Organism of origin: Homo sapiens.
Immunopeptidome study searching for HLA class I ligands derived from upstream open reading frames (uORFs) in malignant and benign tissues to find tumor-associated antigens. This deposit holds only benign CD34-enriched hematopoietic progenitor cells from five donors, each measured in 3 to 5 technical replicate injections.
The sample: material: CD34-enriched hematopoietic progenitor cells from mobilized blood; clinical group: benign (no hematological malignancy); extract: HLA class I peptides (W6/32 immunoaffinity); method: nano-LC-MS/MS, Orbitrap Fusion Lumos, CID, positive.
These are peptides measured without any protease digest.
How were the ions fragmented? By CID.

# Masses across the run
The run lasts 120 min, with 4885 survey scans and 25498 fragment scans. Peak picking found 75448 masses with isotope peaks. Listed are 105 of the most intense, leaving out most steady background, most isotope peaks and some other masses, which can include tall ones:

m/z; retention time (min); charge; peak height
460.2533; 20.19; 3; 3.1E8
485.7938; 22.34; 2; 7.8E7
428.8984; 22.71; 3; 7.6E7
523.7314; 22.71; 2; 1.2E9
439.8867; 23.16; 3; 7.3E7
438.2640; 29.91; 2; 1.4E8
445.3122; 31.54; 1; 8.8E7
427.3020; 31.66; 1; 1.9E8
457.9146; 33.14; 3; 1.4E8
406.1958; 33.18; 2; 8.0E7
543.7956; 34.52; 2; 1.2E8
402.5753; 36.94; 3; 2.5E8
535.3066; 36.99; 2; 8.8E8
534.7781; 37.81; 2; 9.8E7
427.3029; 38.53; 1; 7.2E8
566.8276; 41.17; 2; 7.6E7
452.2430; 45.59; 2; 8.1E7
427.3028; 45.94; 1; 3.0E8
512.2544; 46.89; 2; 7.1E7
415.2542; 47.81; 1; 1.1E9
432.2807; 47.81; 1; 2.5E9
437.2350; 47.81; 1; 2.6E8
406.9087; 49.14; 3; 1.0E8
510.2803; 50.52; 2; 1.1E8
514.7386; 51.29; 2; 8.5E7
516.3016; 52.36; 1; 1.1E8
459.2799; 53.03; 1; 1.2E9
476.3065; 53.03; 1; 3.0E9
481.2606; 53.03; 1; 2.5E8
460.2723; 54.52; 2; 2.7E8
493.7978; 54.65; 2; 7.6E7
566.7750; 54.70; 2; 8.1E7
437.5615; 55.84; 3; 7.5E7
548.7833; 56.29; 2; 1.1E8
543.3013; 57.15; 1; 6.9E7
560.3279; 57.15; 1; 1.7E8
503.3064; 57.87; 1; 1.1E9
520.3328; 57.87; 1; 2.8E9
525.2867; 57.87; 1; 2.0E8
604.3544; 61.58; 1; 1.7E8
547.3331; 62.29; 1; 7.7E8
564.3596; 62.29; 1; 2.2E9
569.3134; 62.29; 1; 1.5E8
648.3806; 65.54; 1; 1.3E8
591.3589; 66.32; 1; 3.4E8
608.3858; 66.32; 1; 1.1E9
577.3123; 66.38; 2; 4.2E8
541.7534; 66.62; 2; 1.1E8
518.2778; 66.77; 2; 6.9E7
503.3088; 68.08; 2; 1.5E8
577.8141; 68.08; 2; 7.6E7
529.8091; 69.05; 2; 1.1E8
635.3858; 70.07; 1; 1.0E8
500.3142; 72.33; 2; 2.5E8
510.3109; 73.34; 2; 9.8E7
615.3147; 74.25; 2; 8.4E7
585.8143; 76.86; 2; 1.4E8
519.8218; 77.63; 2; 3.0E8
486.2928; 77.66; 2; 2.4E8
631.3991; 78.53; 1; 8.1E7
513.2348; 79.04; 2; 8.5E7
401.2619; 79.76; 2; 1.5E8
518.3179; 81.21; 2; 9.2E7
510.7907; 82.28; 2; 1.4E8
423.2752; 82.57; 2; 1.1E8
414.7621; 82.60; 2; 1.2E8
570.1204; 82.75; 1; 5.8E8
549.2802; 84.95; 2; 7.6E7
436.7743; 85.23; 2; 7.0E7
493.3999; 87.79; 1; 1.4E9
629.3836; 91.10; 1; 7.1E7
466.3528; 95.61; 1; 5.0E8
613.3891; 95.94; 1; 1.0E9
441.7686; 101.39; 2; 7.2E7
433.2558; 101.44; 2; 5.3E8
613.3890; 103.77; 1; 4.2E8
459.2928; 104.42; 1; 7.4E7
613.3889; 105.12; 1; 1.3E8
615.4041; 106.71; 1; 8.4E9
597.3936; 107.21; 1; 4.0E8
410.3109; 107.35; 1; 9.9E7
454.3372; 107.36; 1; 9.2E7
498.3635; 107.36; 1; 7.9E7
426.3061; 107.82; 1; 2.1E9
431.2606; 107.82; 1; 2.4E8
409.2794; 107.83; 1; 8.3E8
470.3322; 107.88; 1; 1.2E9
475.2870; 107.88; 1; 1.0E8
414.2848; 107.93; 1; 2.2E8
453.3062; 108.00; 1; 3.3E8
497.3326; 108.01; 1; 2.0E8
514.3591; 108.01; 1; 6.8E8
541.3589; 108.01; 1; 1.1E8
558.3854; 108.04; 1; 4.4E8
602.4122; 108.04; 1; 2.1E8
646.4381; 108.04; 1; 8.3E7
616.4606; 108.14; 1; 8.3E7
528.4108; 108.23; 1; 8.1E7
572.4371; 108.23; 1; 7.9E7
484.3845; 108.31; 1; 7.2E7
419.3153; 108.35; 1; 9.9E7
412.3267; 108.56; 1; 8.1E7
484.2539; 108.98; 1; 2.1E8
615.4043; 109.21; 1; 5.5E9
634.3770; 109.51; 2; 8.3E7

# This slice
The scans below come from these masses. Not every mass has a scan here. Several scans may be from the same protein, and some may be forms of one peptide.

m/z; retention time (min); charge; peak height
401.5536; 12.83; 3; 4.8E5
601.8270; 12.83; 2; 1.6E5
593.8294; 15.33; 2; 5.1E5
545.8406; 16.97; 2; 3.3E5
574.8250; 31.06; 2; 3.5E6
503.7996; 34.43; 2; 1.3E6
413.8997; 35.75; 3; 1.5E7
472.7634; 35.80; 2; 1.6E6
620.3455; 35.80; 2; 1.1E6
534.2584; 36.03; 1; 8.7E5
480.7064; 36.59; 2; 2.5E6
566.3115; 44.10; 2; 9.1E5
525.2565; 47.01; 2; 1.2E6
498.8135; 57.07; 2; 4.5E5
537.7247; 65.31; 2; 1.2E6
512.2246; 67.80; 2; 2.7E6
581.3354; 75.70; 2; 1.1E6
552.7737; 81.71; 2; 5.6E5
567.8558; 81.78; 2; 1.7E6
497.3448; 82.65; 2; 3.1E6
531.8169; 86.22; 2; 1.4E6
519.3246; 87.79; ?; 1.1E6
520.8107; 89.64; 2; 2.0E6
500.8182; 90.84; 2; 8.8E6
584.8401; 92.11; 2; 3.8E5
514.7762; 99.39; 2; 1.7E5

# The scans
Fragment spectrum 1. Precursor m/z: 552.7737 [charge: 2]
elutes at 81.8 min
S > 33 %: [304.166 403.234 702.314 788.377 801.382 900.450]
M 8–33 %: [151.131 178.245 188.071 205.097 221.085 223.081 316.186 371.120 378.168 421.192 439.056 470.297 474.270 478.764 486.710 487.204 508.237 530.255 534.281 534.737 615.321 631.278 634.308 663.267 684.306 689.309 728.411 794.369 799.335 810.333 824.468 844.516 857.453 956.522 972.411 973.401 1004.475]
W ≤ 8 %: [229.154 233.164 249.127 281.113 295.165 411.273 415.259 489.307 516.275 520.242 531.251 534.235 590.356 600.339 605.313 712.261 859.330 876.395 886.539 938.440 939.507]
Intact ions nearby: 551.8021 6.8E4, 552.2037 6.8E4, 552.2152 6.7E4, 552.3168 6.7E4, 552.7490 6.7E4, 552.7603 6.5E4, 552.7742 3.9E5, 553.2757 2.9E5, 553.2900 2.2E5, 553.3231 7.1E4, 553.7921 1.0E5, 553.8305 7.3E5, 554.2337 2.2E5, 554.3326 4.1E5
Interpreted peaks: 205.097 is y1 | 304.166 is y2 | 403.234 is y3 | 474.270 is y4 | 605.313 is y5 | 631.278 is b5 | 684.306 is b6-H2O | 702.314 is b6 | 801.382 is b7 | 900.450 is b8
Top candidate: EEIQMAVVW
Posterior probability: 99%
Alternative assignments: none

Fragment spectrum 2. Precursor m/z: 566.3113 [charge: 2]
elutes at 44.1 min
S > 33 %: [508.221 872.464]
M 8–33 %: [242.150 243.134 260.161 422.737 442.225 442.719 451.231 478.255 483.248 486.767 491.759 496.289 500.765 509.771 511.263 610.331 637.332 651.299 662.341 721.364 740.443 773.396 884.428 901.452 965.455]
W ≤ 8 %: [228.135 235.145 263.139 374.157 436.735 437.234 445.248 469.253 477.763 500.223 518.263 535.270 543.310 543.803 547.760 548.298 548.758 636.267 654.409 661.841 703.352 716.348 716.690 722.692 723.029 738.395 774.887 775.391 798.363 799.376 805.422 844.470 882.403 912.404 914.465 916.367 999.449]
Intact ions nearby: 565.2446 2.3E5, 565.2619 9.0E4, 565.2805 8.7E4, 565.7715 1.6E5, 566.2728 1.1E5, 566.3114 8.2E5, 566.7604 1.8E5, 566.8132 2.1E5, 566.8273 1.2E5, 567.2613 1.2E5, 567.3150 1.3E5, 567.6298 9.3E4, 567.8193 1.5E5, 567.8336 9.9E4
Interpreted peaks: 242.150 is y2-H2O | 243.134 is y2-NH3 | 260.161 is y2 | 436.735 is b7++ | 437.234 is b7++ isotope | 491.759 is b8-H2O++ | 500.765 is b8++ | 511.263 is b4 | 610.331 is b5 | 773.396 is b6 | 844.470 is a7 | 872.464 is b7
Top candidate: [Gln->pyro-Glu]-QRKDVYVQL
Posterior probability: 99%
Alternative assignments: none

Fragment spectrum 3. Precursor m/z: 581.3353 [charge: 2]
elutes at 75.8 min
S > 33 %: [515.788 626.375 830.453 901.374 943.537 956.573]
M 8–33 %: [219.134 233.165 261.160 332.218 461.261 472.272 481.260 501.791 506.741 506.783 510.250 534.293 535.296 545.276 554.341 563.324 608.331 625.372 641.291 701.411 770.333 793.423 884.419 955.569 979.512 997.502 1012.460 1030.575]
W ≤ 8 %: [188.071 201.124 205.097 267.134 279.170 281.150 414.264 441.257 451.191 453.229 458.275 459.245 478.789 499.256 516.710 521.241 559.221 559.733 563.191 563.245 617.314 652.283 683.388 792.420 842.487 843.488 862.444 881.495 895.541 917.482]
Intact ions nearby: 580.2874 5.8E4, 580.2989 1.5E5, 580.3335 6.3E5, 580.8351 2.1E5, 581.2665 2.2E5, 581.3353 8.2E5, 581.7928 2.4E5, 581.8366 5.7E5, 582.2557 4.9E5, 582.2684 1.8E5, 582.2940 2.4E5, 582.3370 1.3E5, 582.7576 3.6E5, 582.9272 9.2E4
Interpreted peaks: 201.124 is y2-H2O | 219.134 is y2 | 332.218 is y3 | 441.257 is b4 | 461.261 is y4 | 472.272 is b8++ | 506.783 is b9-H2O++ | 515.788 is b9++ | 554.341 is b5 | 608.331 is y5 | 701.411 is b6 | 830.453 is b7 | 943.537 is b8 | 1030.575 is b9
Top candidate: GRVQLFEISL
Posterior probability: 99%
Alternative assignments: none

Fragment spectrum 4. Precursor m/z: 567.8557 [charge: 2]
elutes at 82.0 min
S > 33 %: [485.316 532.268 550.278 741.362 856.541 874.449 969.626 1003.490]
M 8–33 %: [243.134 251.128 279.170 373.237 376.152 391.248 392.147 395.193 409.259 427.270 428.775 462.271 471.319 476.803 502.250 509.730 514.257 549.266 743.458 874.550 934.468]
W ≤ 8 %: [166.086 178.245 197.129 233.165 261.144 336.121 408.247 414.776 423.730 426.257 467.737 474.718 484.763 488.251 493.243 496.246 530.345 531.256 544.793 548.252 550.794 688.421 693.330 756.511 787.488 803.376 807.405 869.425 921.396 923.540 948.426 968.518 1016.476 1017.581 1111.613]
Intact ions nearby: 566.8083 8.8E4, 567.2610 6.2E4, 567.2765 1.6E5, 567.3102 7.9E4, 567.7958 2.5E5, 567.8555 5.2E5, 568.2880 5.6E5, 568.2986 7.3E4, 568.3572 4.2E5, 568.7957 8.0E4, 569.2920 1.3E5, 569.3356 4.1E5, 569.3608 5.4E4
Interpreted peaks: 166.086 is y1 | 233.165 is a2 | 279.170 is y2 | 428.775 is b7++ | 476.803 is b8-NH3++ | 485.316 is b8++ | 530.345 is b4 | 743.458 is b6 | 856.541 is b7 | 874.550 is y7 | 969.626 is b8
Top candidate: IFIRNVLLF
Posterior probability: 99%
Alternative assignments: none

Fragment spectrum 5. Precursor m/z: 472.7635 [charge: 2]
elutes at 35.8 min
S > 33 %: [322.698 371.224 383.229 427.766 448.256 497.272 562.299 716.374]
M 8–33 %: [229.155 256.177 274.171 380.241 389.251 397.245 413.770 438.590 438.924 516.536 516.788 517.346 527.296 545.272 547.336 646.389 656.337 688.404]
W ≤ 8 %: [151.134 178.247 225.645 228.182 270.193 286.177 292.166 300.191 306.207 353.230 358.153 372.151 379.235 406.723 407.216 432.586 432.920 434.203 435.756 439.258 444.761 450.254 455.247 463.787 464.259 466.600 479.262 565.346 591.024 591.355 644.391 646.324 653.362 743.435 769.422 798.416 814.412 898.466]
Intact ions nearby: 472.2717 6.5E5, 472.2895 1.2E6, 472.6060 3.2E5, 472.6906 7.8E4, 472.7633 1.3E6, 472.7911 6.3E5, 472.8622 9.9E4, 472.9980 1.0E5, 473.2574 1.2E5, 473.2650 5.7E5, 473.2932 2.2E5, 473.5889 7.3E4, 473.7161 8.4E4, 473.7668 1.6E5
Interpreted peaks: 229.155 is y2 | 286.177 is y3 | 292.166 is b2 | 383.229 is y4 | 407.216 is b8++ | 434.203 is int YGVN | 448.256 is b4 | 497.272 is y5 | 545.272 is b5-NH3 | 562.299 is b5 | 653.362 is y7 | 716.374 is b7
Top candidate: KYGVNPGPI
Posterior probability: 99%
Alternative assignments: none
Another precursor seems to contribute: RVPPPPPIA/2 at m/z 472.29, with 256.177 is b2 | 300.191 is y3 | 353.230 is b3 | 397.245 is y4 | 547.336 is b5 | 591.355 is y6 | 644.391 is b6 | 688.404 is y7

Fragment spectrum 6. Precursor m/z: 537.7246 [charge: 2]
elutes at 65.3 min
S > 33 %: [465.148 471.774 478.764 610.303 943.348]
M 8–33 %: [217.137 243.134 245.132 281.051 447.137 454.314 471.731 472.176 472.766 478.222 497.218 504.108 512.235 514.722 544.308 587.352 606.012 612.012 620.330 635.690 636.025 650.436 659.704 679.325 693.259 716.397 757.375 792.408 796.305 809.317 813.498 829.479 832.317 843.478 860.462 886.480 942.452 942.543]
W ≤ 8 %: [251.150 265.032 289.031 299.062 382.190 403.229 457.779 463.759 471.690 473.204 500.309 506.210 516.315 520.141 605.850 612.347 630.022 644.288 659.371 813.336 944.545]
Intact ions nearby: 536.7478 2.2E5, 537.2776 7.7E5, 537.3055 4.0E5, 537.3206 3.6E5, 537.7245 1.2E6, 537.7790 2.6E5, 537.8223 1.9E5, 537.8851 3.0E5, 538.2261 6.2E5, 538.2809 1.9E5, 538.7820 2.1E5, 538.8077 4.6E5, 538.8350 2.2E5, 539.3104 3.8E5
Interpreted peaks: 243.134 is y2-H2O | 251.150 is b2 | 382.190 is b3 | 472.176 is b8++ | 497.218 is b4 | 693.259 is y6 | 943.348 is b8
Top candidate: LHMDSDDEI
Posterior probability: 90%
Alternative assignments: none

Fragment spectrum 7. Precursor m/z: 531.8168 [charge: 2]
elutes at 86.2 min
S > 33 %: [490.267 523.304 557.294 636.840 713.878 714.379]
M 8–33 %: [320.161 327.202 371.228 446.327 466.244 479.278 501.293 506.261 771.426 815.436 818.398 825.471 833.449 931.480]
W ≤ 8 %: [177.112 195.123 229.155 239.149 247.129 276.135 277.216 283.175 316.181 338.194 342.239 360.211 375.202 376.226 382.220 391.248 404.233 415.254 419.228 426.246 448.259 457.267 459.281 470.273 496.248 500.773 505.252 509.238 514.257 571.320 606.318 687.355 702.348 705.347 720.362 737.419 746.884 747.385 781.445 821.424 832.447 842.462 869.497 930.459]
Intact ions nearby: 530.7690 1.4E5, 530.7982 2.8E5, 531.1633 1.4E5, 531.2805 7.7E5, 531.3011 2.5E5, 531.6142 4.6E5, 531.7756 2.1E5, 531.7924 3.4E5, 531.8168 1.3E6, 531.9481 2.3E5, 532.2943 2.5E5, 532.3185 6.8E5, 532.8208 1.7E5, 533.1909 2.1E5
Interpreted peaks: -
Top candidate: unknown

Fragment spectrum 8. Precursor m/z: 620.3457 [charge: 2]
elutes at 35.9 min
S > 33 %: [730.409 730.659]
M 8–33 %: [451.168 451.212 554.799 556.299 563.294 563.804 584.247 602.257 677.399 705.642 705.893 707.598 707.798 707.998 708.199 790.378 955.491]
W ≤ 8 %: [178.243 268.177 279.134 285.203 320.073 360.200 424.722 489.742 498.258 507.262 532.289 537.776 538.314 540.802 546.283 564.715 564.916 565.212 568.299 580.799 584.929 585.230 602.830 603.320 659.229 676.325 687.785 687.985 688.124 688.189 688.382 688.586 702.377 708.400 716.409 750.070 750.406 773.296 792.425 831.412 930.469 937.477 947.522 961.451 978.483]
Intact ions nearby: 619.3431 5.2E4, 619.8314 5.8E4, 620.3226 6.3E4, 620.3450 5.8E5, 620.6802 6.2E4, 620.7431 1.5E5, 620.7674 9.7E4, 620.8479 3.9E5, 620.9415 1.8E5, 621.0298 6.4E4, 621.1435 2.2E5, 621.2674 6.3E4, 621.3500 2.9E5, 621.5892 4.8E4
Interpreted peaks: 268.177 is b2-NH3 | 285.203 is b2 | 360.200 is b5++ | 424.722 is b6++ | 489.742 is b7-NH3++ | 498.258 is b7++ | 546.283 is b8-NH3++ | 554.799 is b8++ | 556.299 is y8++ | 563.294 is b4 | 677.399 is y5 | 792.425 is y6 | 831.412 is b6-NH3 | 937.477 is y7-H2O | 955.491 is y7 | 978.483 is b7-NH3
Top candidate: KRYDREFLL
Posterior probability: 99%
Alternative assignments: none

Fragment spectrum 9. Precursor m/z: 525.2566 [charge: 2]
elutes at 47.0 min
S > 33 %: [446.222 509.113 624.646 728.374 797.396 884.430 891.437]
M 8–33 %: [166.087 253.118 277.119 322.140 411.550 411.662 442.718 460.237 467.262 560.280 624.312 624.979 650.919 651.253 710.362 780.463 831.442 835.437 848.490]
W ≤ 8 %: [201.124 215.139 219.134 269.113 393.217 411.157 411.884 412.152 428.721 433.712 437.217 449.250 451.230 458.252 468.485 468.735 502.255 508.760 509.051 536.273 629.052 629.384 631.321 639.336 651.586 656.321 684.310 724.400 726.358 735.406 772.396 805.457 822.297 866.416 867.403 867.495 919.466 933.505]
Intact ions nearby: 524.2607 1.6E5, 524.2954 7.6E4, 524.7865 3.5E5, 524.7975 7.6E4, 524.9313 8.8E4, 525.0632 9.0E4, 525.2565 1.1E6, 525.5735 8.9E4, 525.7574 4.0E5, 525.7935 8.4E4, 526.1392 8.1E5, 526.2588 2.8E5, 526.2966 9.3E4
Interpreted peaks: 166.087 is y1 | 201.124 is int LS | 253.118 is y2 | 322.140 is b3 | 433.712 is b8-H2O++ | 437.217 is y7-H2O++ | 442.718 is b8++ | 446.222 is y7++ | 631.321 is y5 | 656.321 is a6 | 684.310 is b6 | 710.362 is y6-H2O | 728.374 is y6 | 797.396 is b7 | 866.416 is b8-H2O | 867.403 is b8-NH3 | 884.430 is b8 | 891.437 is y7
Top candidate: SAYPHQLSF
Posterior probability: 99%
Alternative assignments: none

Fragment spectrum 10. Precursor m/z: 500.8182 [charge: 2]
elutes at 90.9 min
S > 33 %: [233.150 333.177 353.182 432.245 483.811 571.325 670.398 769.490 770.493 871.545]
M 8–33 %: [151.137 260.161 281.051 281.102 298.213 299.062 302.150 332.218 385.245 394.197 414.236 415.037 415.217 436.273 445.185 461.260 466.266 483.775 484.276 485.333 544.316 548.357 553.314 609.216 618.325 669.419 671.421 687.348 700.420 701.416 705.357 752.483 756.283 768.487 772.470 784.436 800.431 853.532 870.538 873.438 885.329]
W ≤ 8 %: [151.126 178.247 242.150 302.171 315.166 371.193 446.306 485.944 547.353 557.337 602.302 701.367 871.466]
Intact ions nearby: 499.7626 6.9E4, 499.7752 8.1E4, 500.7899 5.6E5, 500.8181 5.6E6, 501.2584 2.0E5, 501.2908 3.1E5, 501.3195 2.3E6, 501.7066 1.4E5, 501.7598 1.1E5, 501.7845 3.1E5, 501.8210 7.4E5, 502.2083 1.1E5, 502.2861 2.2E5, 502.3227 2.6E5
Interpreted peaks: 233.150 is y2 | 332.218 is y3 | 669.419 is b6 | 768.487 is b7
Top candidate: VLIETLVTL
Posterior probability: 90%
Alternative assignments: none
Another precursor seems to contribute: ALLSWVNSL/2 at m/z 501.78, with 298.213 is b3 | 333.177 is y3 | 385.245 is b4 | 432.245 is y4 | 571.325 is b5 | 618.325 is y5 | 705.357 is y6 | 784.436 is b7 | 871.466 is b8

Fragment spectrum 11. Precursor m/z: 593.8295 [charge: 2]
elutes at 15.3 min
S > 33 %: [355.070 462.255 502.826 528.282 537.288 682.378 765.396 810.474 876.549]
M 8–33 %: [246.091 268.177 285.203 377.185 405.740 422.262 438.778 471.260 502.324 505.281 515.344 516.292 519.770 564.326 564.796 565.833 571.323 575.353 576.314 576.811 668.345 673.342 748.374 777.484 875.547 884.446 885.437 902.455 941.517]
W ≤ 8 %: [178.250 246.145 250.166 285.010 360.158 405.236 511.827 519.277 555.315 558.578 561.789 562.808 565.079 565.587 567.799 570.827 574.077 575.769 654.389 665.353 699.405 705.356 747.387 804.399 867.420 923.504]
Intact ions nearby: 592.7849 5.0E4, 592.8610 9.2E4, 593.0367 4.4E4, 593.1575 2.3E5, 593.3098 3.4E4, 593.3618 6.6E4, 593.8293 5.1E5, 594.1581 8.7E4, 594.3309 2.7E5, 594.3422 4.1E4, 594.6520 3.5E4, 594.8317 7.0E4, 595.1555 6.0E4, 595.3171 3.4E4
Interpreted peaks: 246.091 is int MN | 246.145 is y2 | 268.177 is b2-NH3 | 285.203 is b2 | 360.158 is y3-NH3 | 377.185 is y3 | 405.236 is b3-NH3 | 405.740 is b6++ | 422.262 is b3 | 462.255 is b7-H2O++ | 471.260 is b7++ | 505.281 is y4 | 519.277 is b8-H2O++ | 519.770 is b8-NH3++ | 528.282 is b8++ | 665.353 is b5-NH3 | 668.345 is y5 | 682.378 is b5 | 748.374 is y6-NH3 | 765.396 is y6 | 810.474 is b6 | 885.437 is y7-NH3 | 902.455 is y7 | 923.504 is b7-H2O | 941.517 is b7
Top candidate: KRHPYKMNL
Posterior probability: 99%
Alternative assignments: none

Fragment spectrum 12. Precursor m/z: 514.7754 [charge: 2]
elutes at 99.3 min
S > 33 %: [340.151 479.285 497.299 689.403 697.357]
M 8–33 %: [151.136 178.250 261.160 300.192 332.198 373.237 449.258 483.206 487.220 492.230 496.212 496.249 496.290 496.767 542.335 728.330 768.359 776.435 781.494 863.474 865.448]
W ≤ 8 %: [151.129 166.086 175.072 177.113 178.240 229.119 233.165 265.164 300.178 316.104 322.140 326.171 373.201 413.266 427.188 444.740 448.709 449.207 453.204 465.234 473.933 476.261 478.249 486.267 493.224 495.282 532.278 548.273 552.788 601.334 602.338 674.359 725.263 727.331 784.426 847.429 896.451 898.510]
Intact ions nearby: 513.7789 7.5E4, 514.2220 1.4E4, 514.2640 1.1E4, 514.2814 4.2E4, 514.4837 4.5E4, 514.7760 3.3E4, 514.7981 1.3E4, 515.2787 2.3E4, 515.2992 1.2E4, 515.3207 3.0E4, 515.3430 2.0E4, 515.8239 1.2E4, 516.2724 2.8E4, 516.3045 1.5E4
Interpreted peaks: 166.086 is y1 | 233.165 is a2 | 261.160 is b2 | 322.140 is y3-H2O | 332.198 is b3 | 340.151 is y3 | 487.220 is y4 | 532.278 is int PLFSS | 542.335 is b5 | 689.403 is b6 | 697.357 is y6 | 776.435 is b7 | 863.474 is b8
Top candidate: FLAPLFSSF
Posterior probability: 99%
Alternative assignments: none

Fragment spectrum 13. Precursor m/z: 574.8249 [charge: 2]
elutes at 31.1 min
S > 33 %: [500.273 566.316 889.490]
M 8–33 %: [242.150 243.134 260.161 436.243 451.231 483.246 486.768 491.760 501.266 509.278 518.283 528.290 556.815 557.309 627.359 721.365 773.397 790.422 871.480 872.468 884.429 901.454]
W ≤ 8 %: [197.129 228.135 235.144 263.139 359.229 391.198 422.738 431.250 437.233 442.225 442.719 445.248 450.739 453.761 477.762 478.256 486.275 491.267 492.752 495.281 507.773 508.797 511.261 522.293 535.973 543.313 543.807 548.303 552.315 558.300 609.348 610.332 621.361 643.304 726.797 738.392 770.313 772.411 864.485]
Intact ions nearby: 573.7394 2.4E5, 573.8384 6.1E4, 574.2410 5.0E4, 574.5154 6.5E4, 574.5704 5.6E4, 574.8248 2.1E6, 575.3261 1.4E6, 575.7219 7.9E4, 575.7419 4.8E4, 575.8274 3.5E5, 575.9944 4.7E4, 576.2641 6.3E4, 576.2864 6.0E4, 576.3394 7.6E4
Against scan 2, this peptide measures about 17.03 Da heavier. Recurring here: scan 2's y2. Shifted by that mass, divided by the ion's charge: scan 2's b4 to 528.290, b5 to 627.359, b6 to 790.422, b7 to 889.490, b7++ to 445.248.
Interpreted peaks: 228.135 is int VQ | 235.144 is int VY-CO | 242.150 is y2-H2O | 243.134 is y2-NH3 | 260.161 is y2 | 263.139 is int VY | 359.229 is y3 | 391.198 is int YVQ | 436.243 is b7-H2O++ | 445.248 is b7++ | 500.273 is b8-H2O++ | 509.278 is b8++ | 511.261 is b4-NH3 | 522.293 is y4 | 528.290 is b4 | 566.316 is parent-NH3++ | 609.348 is b5-H2O | 610.332 is b5-NH3 | 621.361 is y5 | 627.359 is b5 | 772.411 is b6-H2O | 773.397 is b6-NH3 | 790.422 is b6 | 864.485 is y7 | 871.480 is b7-H2O | 872.468 is b7-NH3 | 889.490 is b7
Top candidate: QRKDVYVQL
Posterior probability: 99%
Alternative assignments: none

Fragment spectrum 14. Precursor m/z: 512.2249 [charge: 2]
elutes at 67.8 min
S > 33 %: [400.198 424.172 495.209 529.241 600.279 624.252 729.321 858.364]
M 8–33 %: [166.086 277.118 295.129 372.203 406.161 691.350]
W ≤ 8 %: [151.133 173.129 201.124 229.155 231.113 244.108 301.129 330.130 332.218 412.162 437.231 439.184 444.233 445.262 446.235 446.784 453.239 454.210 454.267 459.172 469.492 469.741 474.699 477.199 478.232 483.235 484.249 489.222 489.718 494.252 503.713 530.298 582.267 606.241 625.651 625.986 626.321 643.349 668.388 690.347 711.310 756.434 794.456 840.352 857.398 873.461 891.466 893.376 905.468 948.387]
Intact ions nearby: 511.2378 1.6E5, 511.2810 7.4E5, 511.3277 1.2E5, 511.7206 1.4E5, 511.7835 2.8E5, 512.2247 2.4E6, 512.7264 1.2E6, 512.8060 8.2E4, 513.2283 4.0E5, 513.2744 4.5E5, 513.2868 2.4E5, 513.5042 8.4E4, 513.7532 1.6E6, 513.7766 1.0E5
Interpreted peaks: 166.086 is y1 | 244.108 is b2 | 277.118 is y2-H2O | 295.129 is y2 | 301.129 is b3 | 330.130 is int EAE | 372.203 is a4 | 400.198 is b4 | 406.161 is y3-H2O | 424.172 is y3 | 459.172 is int EAEE | 477.199 is y4-H2O | 495.209 is y4 | 503.713 is parent-NH3++ | 529.241 is b5 | 582.267 is b6-H2O | 600.279 is b6 | 606.241 is y5-H2O | 624.252 is y5 | 711.310 is b7-H2O | 729.321 is b7 | 840.352 is b8-H2O | 858.364 is b8
Top candidate: GWGVEAEEF
Posterior probability: 99%
Alternative assignments: none

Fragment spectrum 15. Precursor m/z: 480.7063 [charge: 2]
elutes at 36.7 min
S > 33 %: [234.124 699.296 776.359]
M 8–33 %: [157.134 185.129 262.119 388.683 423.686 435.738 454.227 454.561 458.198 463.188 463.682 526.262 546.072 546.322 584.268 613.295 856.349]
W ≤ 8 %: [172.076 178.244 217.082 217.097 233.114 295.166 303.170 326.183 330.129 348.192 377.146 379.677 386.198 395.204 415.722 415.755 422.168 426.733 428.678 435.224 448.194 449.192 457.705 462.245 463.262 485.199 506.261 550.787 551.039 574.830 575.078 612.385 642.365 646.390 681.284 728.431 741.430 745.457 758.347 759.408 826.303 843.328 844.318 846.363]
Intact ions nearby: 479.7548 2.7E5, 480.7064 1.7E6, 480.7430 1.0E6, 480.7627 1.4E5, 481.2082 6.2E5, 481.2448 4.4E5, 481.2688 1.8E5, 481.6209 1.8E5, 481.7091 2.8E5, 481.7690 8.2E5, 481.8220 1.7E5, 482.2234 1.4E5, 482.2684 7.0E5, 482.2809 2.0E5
Interpreted peaks: 233.114 is y2 | 234.124 is a2 | 262.119 is b2 | 330.129 is y3-H2O | 377.146 is b3 | 422.168 is b7++ | 423.686 is y7++ | 485.199 is y4 | 584.268 is y5 | 681.284 is y6-H2O | 699.296 is y6 | 826.303 is b7-NH3 | 843.328 is b7 | 846.363 is y7
Top candidate: NFDVHDDV
Posterior probability: 99%
Alternative assignments: none

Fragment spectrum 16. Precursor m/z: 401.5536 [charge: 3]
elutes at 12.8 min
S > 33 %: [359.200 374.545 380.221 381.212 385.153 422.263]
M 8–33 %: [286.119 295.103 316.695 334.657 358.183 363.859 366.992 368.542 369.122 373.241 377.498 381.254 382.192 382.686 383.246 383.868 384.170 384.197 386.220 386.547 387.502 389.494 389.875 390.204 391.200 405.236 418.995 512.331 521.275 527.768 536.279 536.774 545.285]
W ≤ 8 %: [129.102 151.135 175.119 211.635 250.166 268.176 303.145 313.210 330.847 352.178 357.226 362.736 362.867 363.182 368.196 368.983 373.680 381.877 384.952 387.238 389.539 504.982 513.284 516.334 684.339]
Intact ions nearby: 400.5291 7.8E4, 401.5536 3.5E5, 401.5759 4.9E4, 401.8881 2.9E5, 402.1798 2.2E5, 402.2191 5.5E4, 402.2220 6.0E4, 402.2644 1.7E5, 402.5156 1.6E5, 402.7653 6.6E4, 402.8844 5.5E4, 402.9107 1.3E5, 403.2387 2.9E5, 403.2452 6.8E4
Compared with scan 11, this peptide measures about 15.99 Da heavier. Shared peaks include scan 11's b3. Moved by the same mass, divided by the ion's charge: scan 11's b8++ to 536.279, y4 to 521.275, y5 to 684.339.
Interpreted peaks: 211.635 is b3++ | 268.176 is b2-NH3 | 359.200 is y6-CH4SO++ | 380.221 is parent-CH4SO+++ | 382.686 is y6-NH3++ | 391.200 is y6++ | 405.236 is b3-NH3 | 422.263 is b3 | 521.275 is y4 | 527.768 is b8-NH3++ | 536.279 is b8++ | 684.339 is y5
Top candidate: KRHPYKM[Oxidation]NL
Posterior probability: 90%
Alternative assignments: none

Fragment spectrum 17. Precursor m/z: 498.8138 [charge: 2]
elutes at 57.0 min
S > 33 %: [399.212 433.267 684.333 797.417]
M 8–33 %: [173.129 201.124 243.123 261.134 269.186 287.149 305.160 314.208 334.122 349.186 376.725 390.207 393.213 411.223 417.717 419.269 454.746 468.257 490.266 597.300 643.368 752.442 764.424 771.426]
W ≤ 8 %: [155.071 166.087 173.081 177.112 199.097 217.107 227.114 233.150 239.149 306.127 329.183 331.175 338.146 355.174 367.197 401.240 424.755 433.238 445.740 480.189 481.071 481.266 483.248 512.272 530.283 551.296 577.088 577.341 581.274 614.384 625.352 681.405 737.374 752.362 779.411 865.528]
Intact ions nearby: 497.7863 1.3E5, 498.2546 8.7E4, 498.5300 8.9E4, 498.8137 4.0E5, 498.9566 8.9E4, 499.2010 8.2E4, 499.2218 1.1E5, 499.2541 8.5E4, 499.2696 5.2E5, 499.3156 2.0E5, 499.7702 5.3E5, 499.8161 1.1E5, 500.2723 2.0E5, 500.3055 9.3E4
Interpreted peaks: 227.114 is b2-NH3 | 376.725 is b7++ | 424.755 is b8-NH3++ | 433.267 is b8++ | 681.405 is b6 | 752.442 is b7 | 865.528 is b8
Top candidate: SRIPVQALL
Posterior probability: 80%
Alternative assignments: something unlisted, 20%
Another precursor seems to contribute: SLLSELQHA/2 at m/z 499.27, with 201.124 is b2 | 314.208 is b3 | 355.174 is y3 | 401.240 is b4 | 468.257 is y4 | 530.283 is b5 | 597.300 is y5 | 643.368 is b6 | 684.333 is y6 | 771.426 is b7 | 797.417 is y7

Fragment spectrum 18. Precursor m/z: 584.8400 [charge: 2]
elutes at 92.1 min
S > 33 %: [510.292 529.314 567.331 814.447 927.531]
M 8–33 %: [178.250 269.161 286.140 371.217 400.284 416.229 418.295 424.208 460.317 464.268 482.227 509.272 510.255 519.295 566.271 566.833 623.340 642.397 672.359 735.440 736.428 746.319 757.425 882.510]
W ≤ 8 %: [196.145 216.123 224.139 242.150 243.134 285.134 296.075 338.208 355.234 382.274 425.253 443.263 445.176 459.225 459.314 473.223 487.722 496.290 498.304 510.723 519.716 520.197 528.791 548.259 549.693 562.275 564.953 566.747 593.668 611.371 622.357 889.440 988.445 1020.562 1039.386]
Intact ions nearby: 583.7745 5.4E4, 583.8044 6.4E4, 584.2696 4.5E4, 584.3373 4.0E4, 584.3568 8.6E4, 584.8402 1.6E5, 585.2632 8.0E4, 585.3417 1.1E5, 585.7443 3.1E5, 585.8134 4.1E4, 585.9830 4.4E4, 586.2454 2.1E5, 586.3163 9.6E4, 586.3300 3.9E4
Interpreted peaks: 224.139 is b2-H2O | 242.150 is b2 | 269.161 is y2 | 285.134 is int FH | 286.140 is int LGD | 338.208 is b3-NH3 | 355.234 is b3 | 416.229 is y3 | 464.268 is y8++ | 509.272 is b5-H2O | 510.255 is b5-NH3 | 510.292 is b9-H2O++ | 519.295 is b9++ | 529.314 is y4 | 622.357 is b6-H2O | 623.340 is b6-NH3 | 642.397 is y5 | 735.440 is b7-H2O | 736.428 is b7-NH3 | 757.425 is y6 | 814.447 is y7 | 882.510 is b8-H2O | 927.531 is y8
Top candidate: QLLGDLLFHI
Posterior probability: 99%
Alternative assignments: none

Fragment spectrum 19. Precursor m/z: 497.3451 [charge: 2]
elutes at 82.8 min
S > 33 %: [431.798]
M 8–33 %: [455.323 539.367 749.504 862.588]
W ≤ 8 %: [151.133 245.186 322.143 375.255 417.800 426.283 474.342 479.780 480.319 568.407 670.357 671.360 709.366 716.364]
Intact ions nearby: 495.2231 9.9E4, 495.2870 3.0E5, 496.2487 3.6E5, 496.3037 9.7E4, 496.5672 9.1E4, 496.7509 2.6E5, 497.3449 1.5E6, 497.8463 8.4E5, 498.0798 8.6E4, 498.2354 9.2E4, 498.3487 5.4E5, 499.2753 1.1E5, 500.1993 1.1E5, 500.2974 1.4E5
Interpreted peaks: 245.186 is y2 | 375.255 is b7++ | 426.283 is b4 | 431.798 is b8++ | 455.323 is y4 | 539.367 is b5 | 568.407 is y5 | 749.504 is b7 | 862.588 is b8
Top candidate: GRLVLPLLL
Posterior probability: 99%
Alternative assignments: none

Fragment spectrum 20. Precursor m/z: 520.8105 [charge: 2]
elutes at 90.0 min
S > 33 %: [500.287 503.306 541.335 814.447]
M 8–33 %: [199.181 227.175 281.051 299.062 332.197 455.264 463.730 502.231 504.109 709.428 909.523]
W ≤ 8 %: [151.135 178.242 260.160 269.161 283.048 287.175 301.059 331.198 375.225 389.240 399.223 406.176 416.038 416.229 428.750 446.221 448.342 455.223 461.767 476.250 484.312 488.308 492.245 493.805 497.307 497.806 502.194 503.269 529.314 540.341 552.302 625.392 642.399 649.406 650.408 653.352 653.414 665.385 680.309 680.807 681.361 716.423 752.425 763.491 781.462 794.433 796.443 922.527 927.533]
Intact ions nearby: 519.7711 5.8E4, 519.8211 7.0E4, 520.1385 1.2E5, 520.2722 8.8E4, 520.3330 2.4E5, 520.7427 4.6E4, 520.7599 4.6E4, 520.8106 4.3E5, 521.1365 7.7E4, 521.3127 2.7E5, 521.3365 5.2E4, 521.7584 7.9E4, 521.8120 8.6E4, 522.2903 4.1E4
Compared with scan 18, this peptide measures about 128.06 Da lighter. Recurring here: that scan's y2, y3, y4, y5, y7 and y8. Shifted by that mass, divided by the ion's charge: scan 18's b3 to 227.175 (b2 here), b9++ to 455.264 (b8++ here).
Interpreted peaks: 199.181 is a2 | 227.175 is b2 | 269.161 is y2 | 399.223 is b4 | 416.229 is y3 | 455.264 is b8++ | 529.314 is y4 | 625.392 is b6 | 642.399 is y5 | 796.443 is y7-H2O | 814.447 is y7 | 909.523 is b8 | 927.533 is y8
Top candidate: LLGDLLFHI
Posterior probability: 99%
Alternative assignments: none
Another precursor seems to contribute: ALFPAPLAQI/2 at m/z 520.81, with 260.160 is y2 | 331.198 is y3 | 332.197 is b3 | 500.287 is b5 | 541.335 is y5 | 709.428 is y7 | 781.462 is b8

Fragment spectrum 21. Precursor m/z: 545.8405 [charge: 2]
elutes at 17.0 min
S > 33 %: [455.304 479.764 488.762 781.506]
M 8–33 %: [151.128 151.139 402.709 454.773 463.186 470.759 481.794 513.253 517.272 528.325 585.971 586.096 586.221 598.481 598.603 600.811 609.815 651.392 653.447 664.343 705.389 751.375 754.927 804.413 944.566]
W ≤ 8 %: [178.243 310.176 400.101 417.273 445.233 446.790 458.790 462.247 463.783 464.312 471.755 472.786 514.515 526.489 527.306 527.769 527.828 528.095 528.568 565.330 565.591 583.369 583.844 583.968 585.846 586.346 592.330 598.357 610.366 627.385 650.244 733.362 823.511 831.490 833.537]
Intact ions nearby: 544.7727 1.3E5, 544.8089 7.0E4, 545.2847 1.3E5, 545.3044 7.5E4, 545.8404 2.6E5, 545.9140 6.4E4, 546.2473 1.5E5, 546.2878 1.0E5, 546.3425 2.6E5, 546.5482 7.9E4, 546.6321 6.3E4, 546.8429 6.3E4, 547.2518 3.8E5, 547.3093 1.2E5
Interpreted peaks: 310.176 is y2 | 446.790 is b8-NH3++ | 455.304 is b8++ | 653.447 is b6 | 781.506 is b7
Top candidate: ARAKLLQKY
Posterior probability: 40%
Alternative assignments: something unlisted, 60%

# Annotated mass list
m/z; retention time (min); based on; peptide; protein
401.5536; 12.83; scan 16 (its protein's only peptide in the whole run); KRHPYKM[Oxidation]NL; PDLIM1 (rests on one peptide)
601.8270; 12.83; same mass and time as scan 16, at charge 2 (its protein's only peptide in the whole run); KRHPYKM[Oxidation]NL; PDLIM1 (rests on one peptide)
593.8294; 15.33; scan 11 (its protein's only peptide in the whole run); KRHPYKMNL; PDLIM1 (rests on one peptide)
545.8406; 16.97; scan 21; ARAKLLQKY (only a guess); EIF4G1, if the peptide is right
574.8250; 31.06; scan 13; QRKDVYVQL; TMPO
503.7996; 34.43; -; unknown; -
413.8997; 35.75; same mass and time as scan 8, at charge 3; KRYDREFLL; EIF4G1
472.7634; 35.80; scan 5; KYGVNPGPI; TMPO
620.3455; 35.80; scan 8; KRYDREFLL; EIF4G1
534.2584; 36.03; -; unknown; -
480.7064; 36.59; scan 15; NFDVHDDV; FAM50A
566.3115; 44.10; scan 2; [Gln->pyro-Glu]-QRKDVYVQL; TMPO
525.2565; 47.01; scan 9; SAYPHQLSF; SLC24A3
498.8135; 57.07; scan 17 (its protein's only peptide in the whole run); SRIPVQALL (uncertain); GNL1, if the peptide is right (rests on one peptide)
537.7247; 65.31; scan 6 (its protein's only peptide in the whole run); LHMDSDDEI; CSPP1 (rests on one peptide)
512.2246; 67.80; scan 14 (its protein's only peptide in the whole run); GWGVEAEEF; GET3 (rests on one peptide)
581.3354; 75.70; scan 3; GRVQLFEISL; ARRDC1
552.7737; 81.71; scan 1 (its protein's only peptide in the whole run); EEIQMAVVW; NEPRO (rests on one peptide)
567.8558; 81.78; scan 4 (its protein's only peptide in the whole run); IFIRNVLLF; RETREG3 (rests on one peptide)
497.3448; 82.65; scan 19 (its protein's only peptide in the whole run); GRLVLPLLL; SPOCK2 (rests on one peptide)
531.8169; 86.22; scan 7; unknown; -
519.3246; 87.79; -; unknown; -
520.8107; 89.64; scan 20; LLGDLLFHI; GCN1
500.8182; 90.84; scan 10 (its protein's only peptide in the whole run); VLIETLVTL; AHCY (rests on one peptide)
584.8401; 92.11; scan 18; QLLGDLLFHI; GCN1
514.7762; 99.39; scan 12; FLAPLFSSF; STT3A

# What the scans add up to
- Scans 2, 5 and 13: 2 peptides of Lamina-associated polypeptide 2, isoform alpha (TMPO, P42166). These scans cover residues 32-40 and 126-134 of its 694 residues.
- Scans 18 and 20: 2 peptides of Stalled ribosome sensor GCN1 (GCN1, Q92616). These scans cover residues 1837-1846 of its 2671 residues.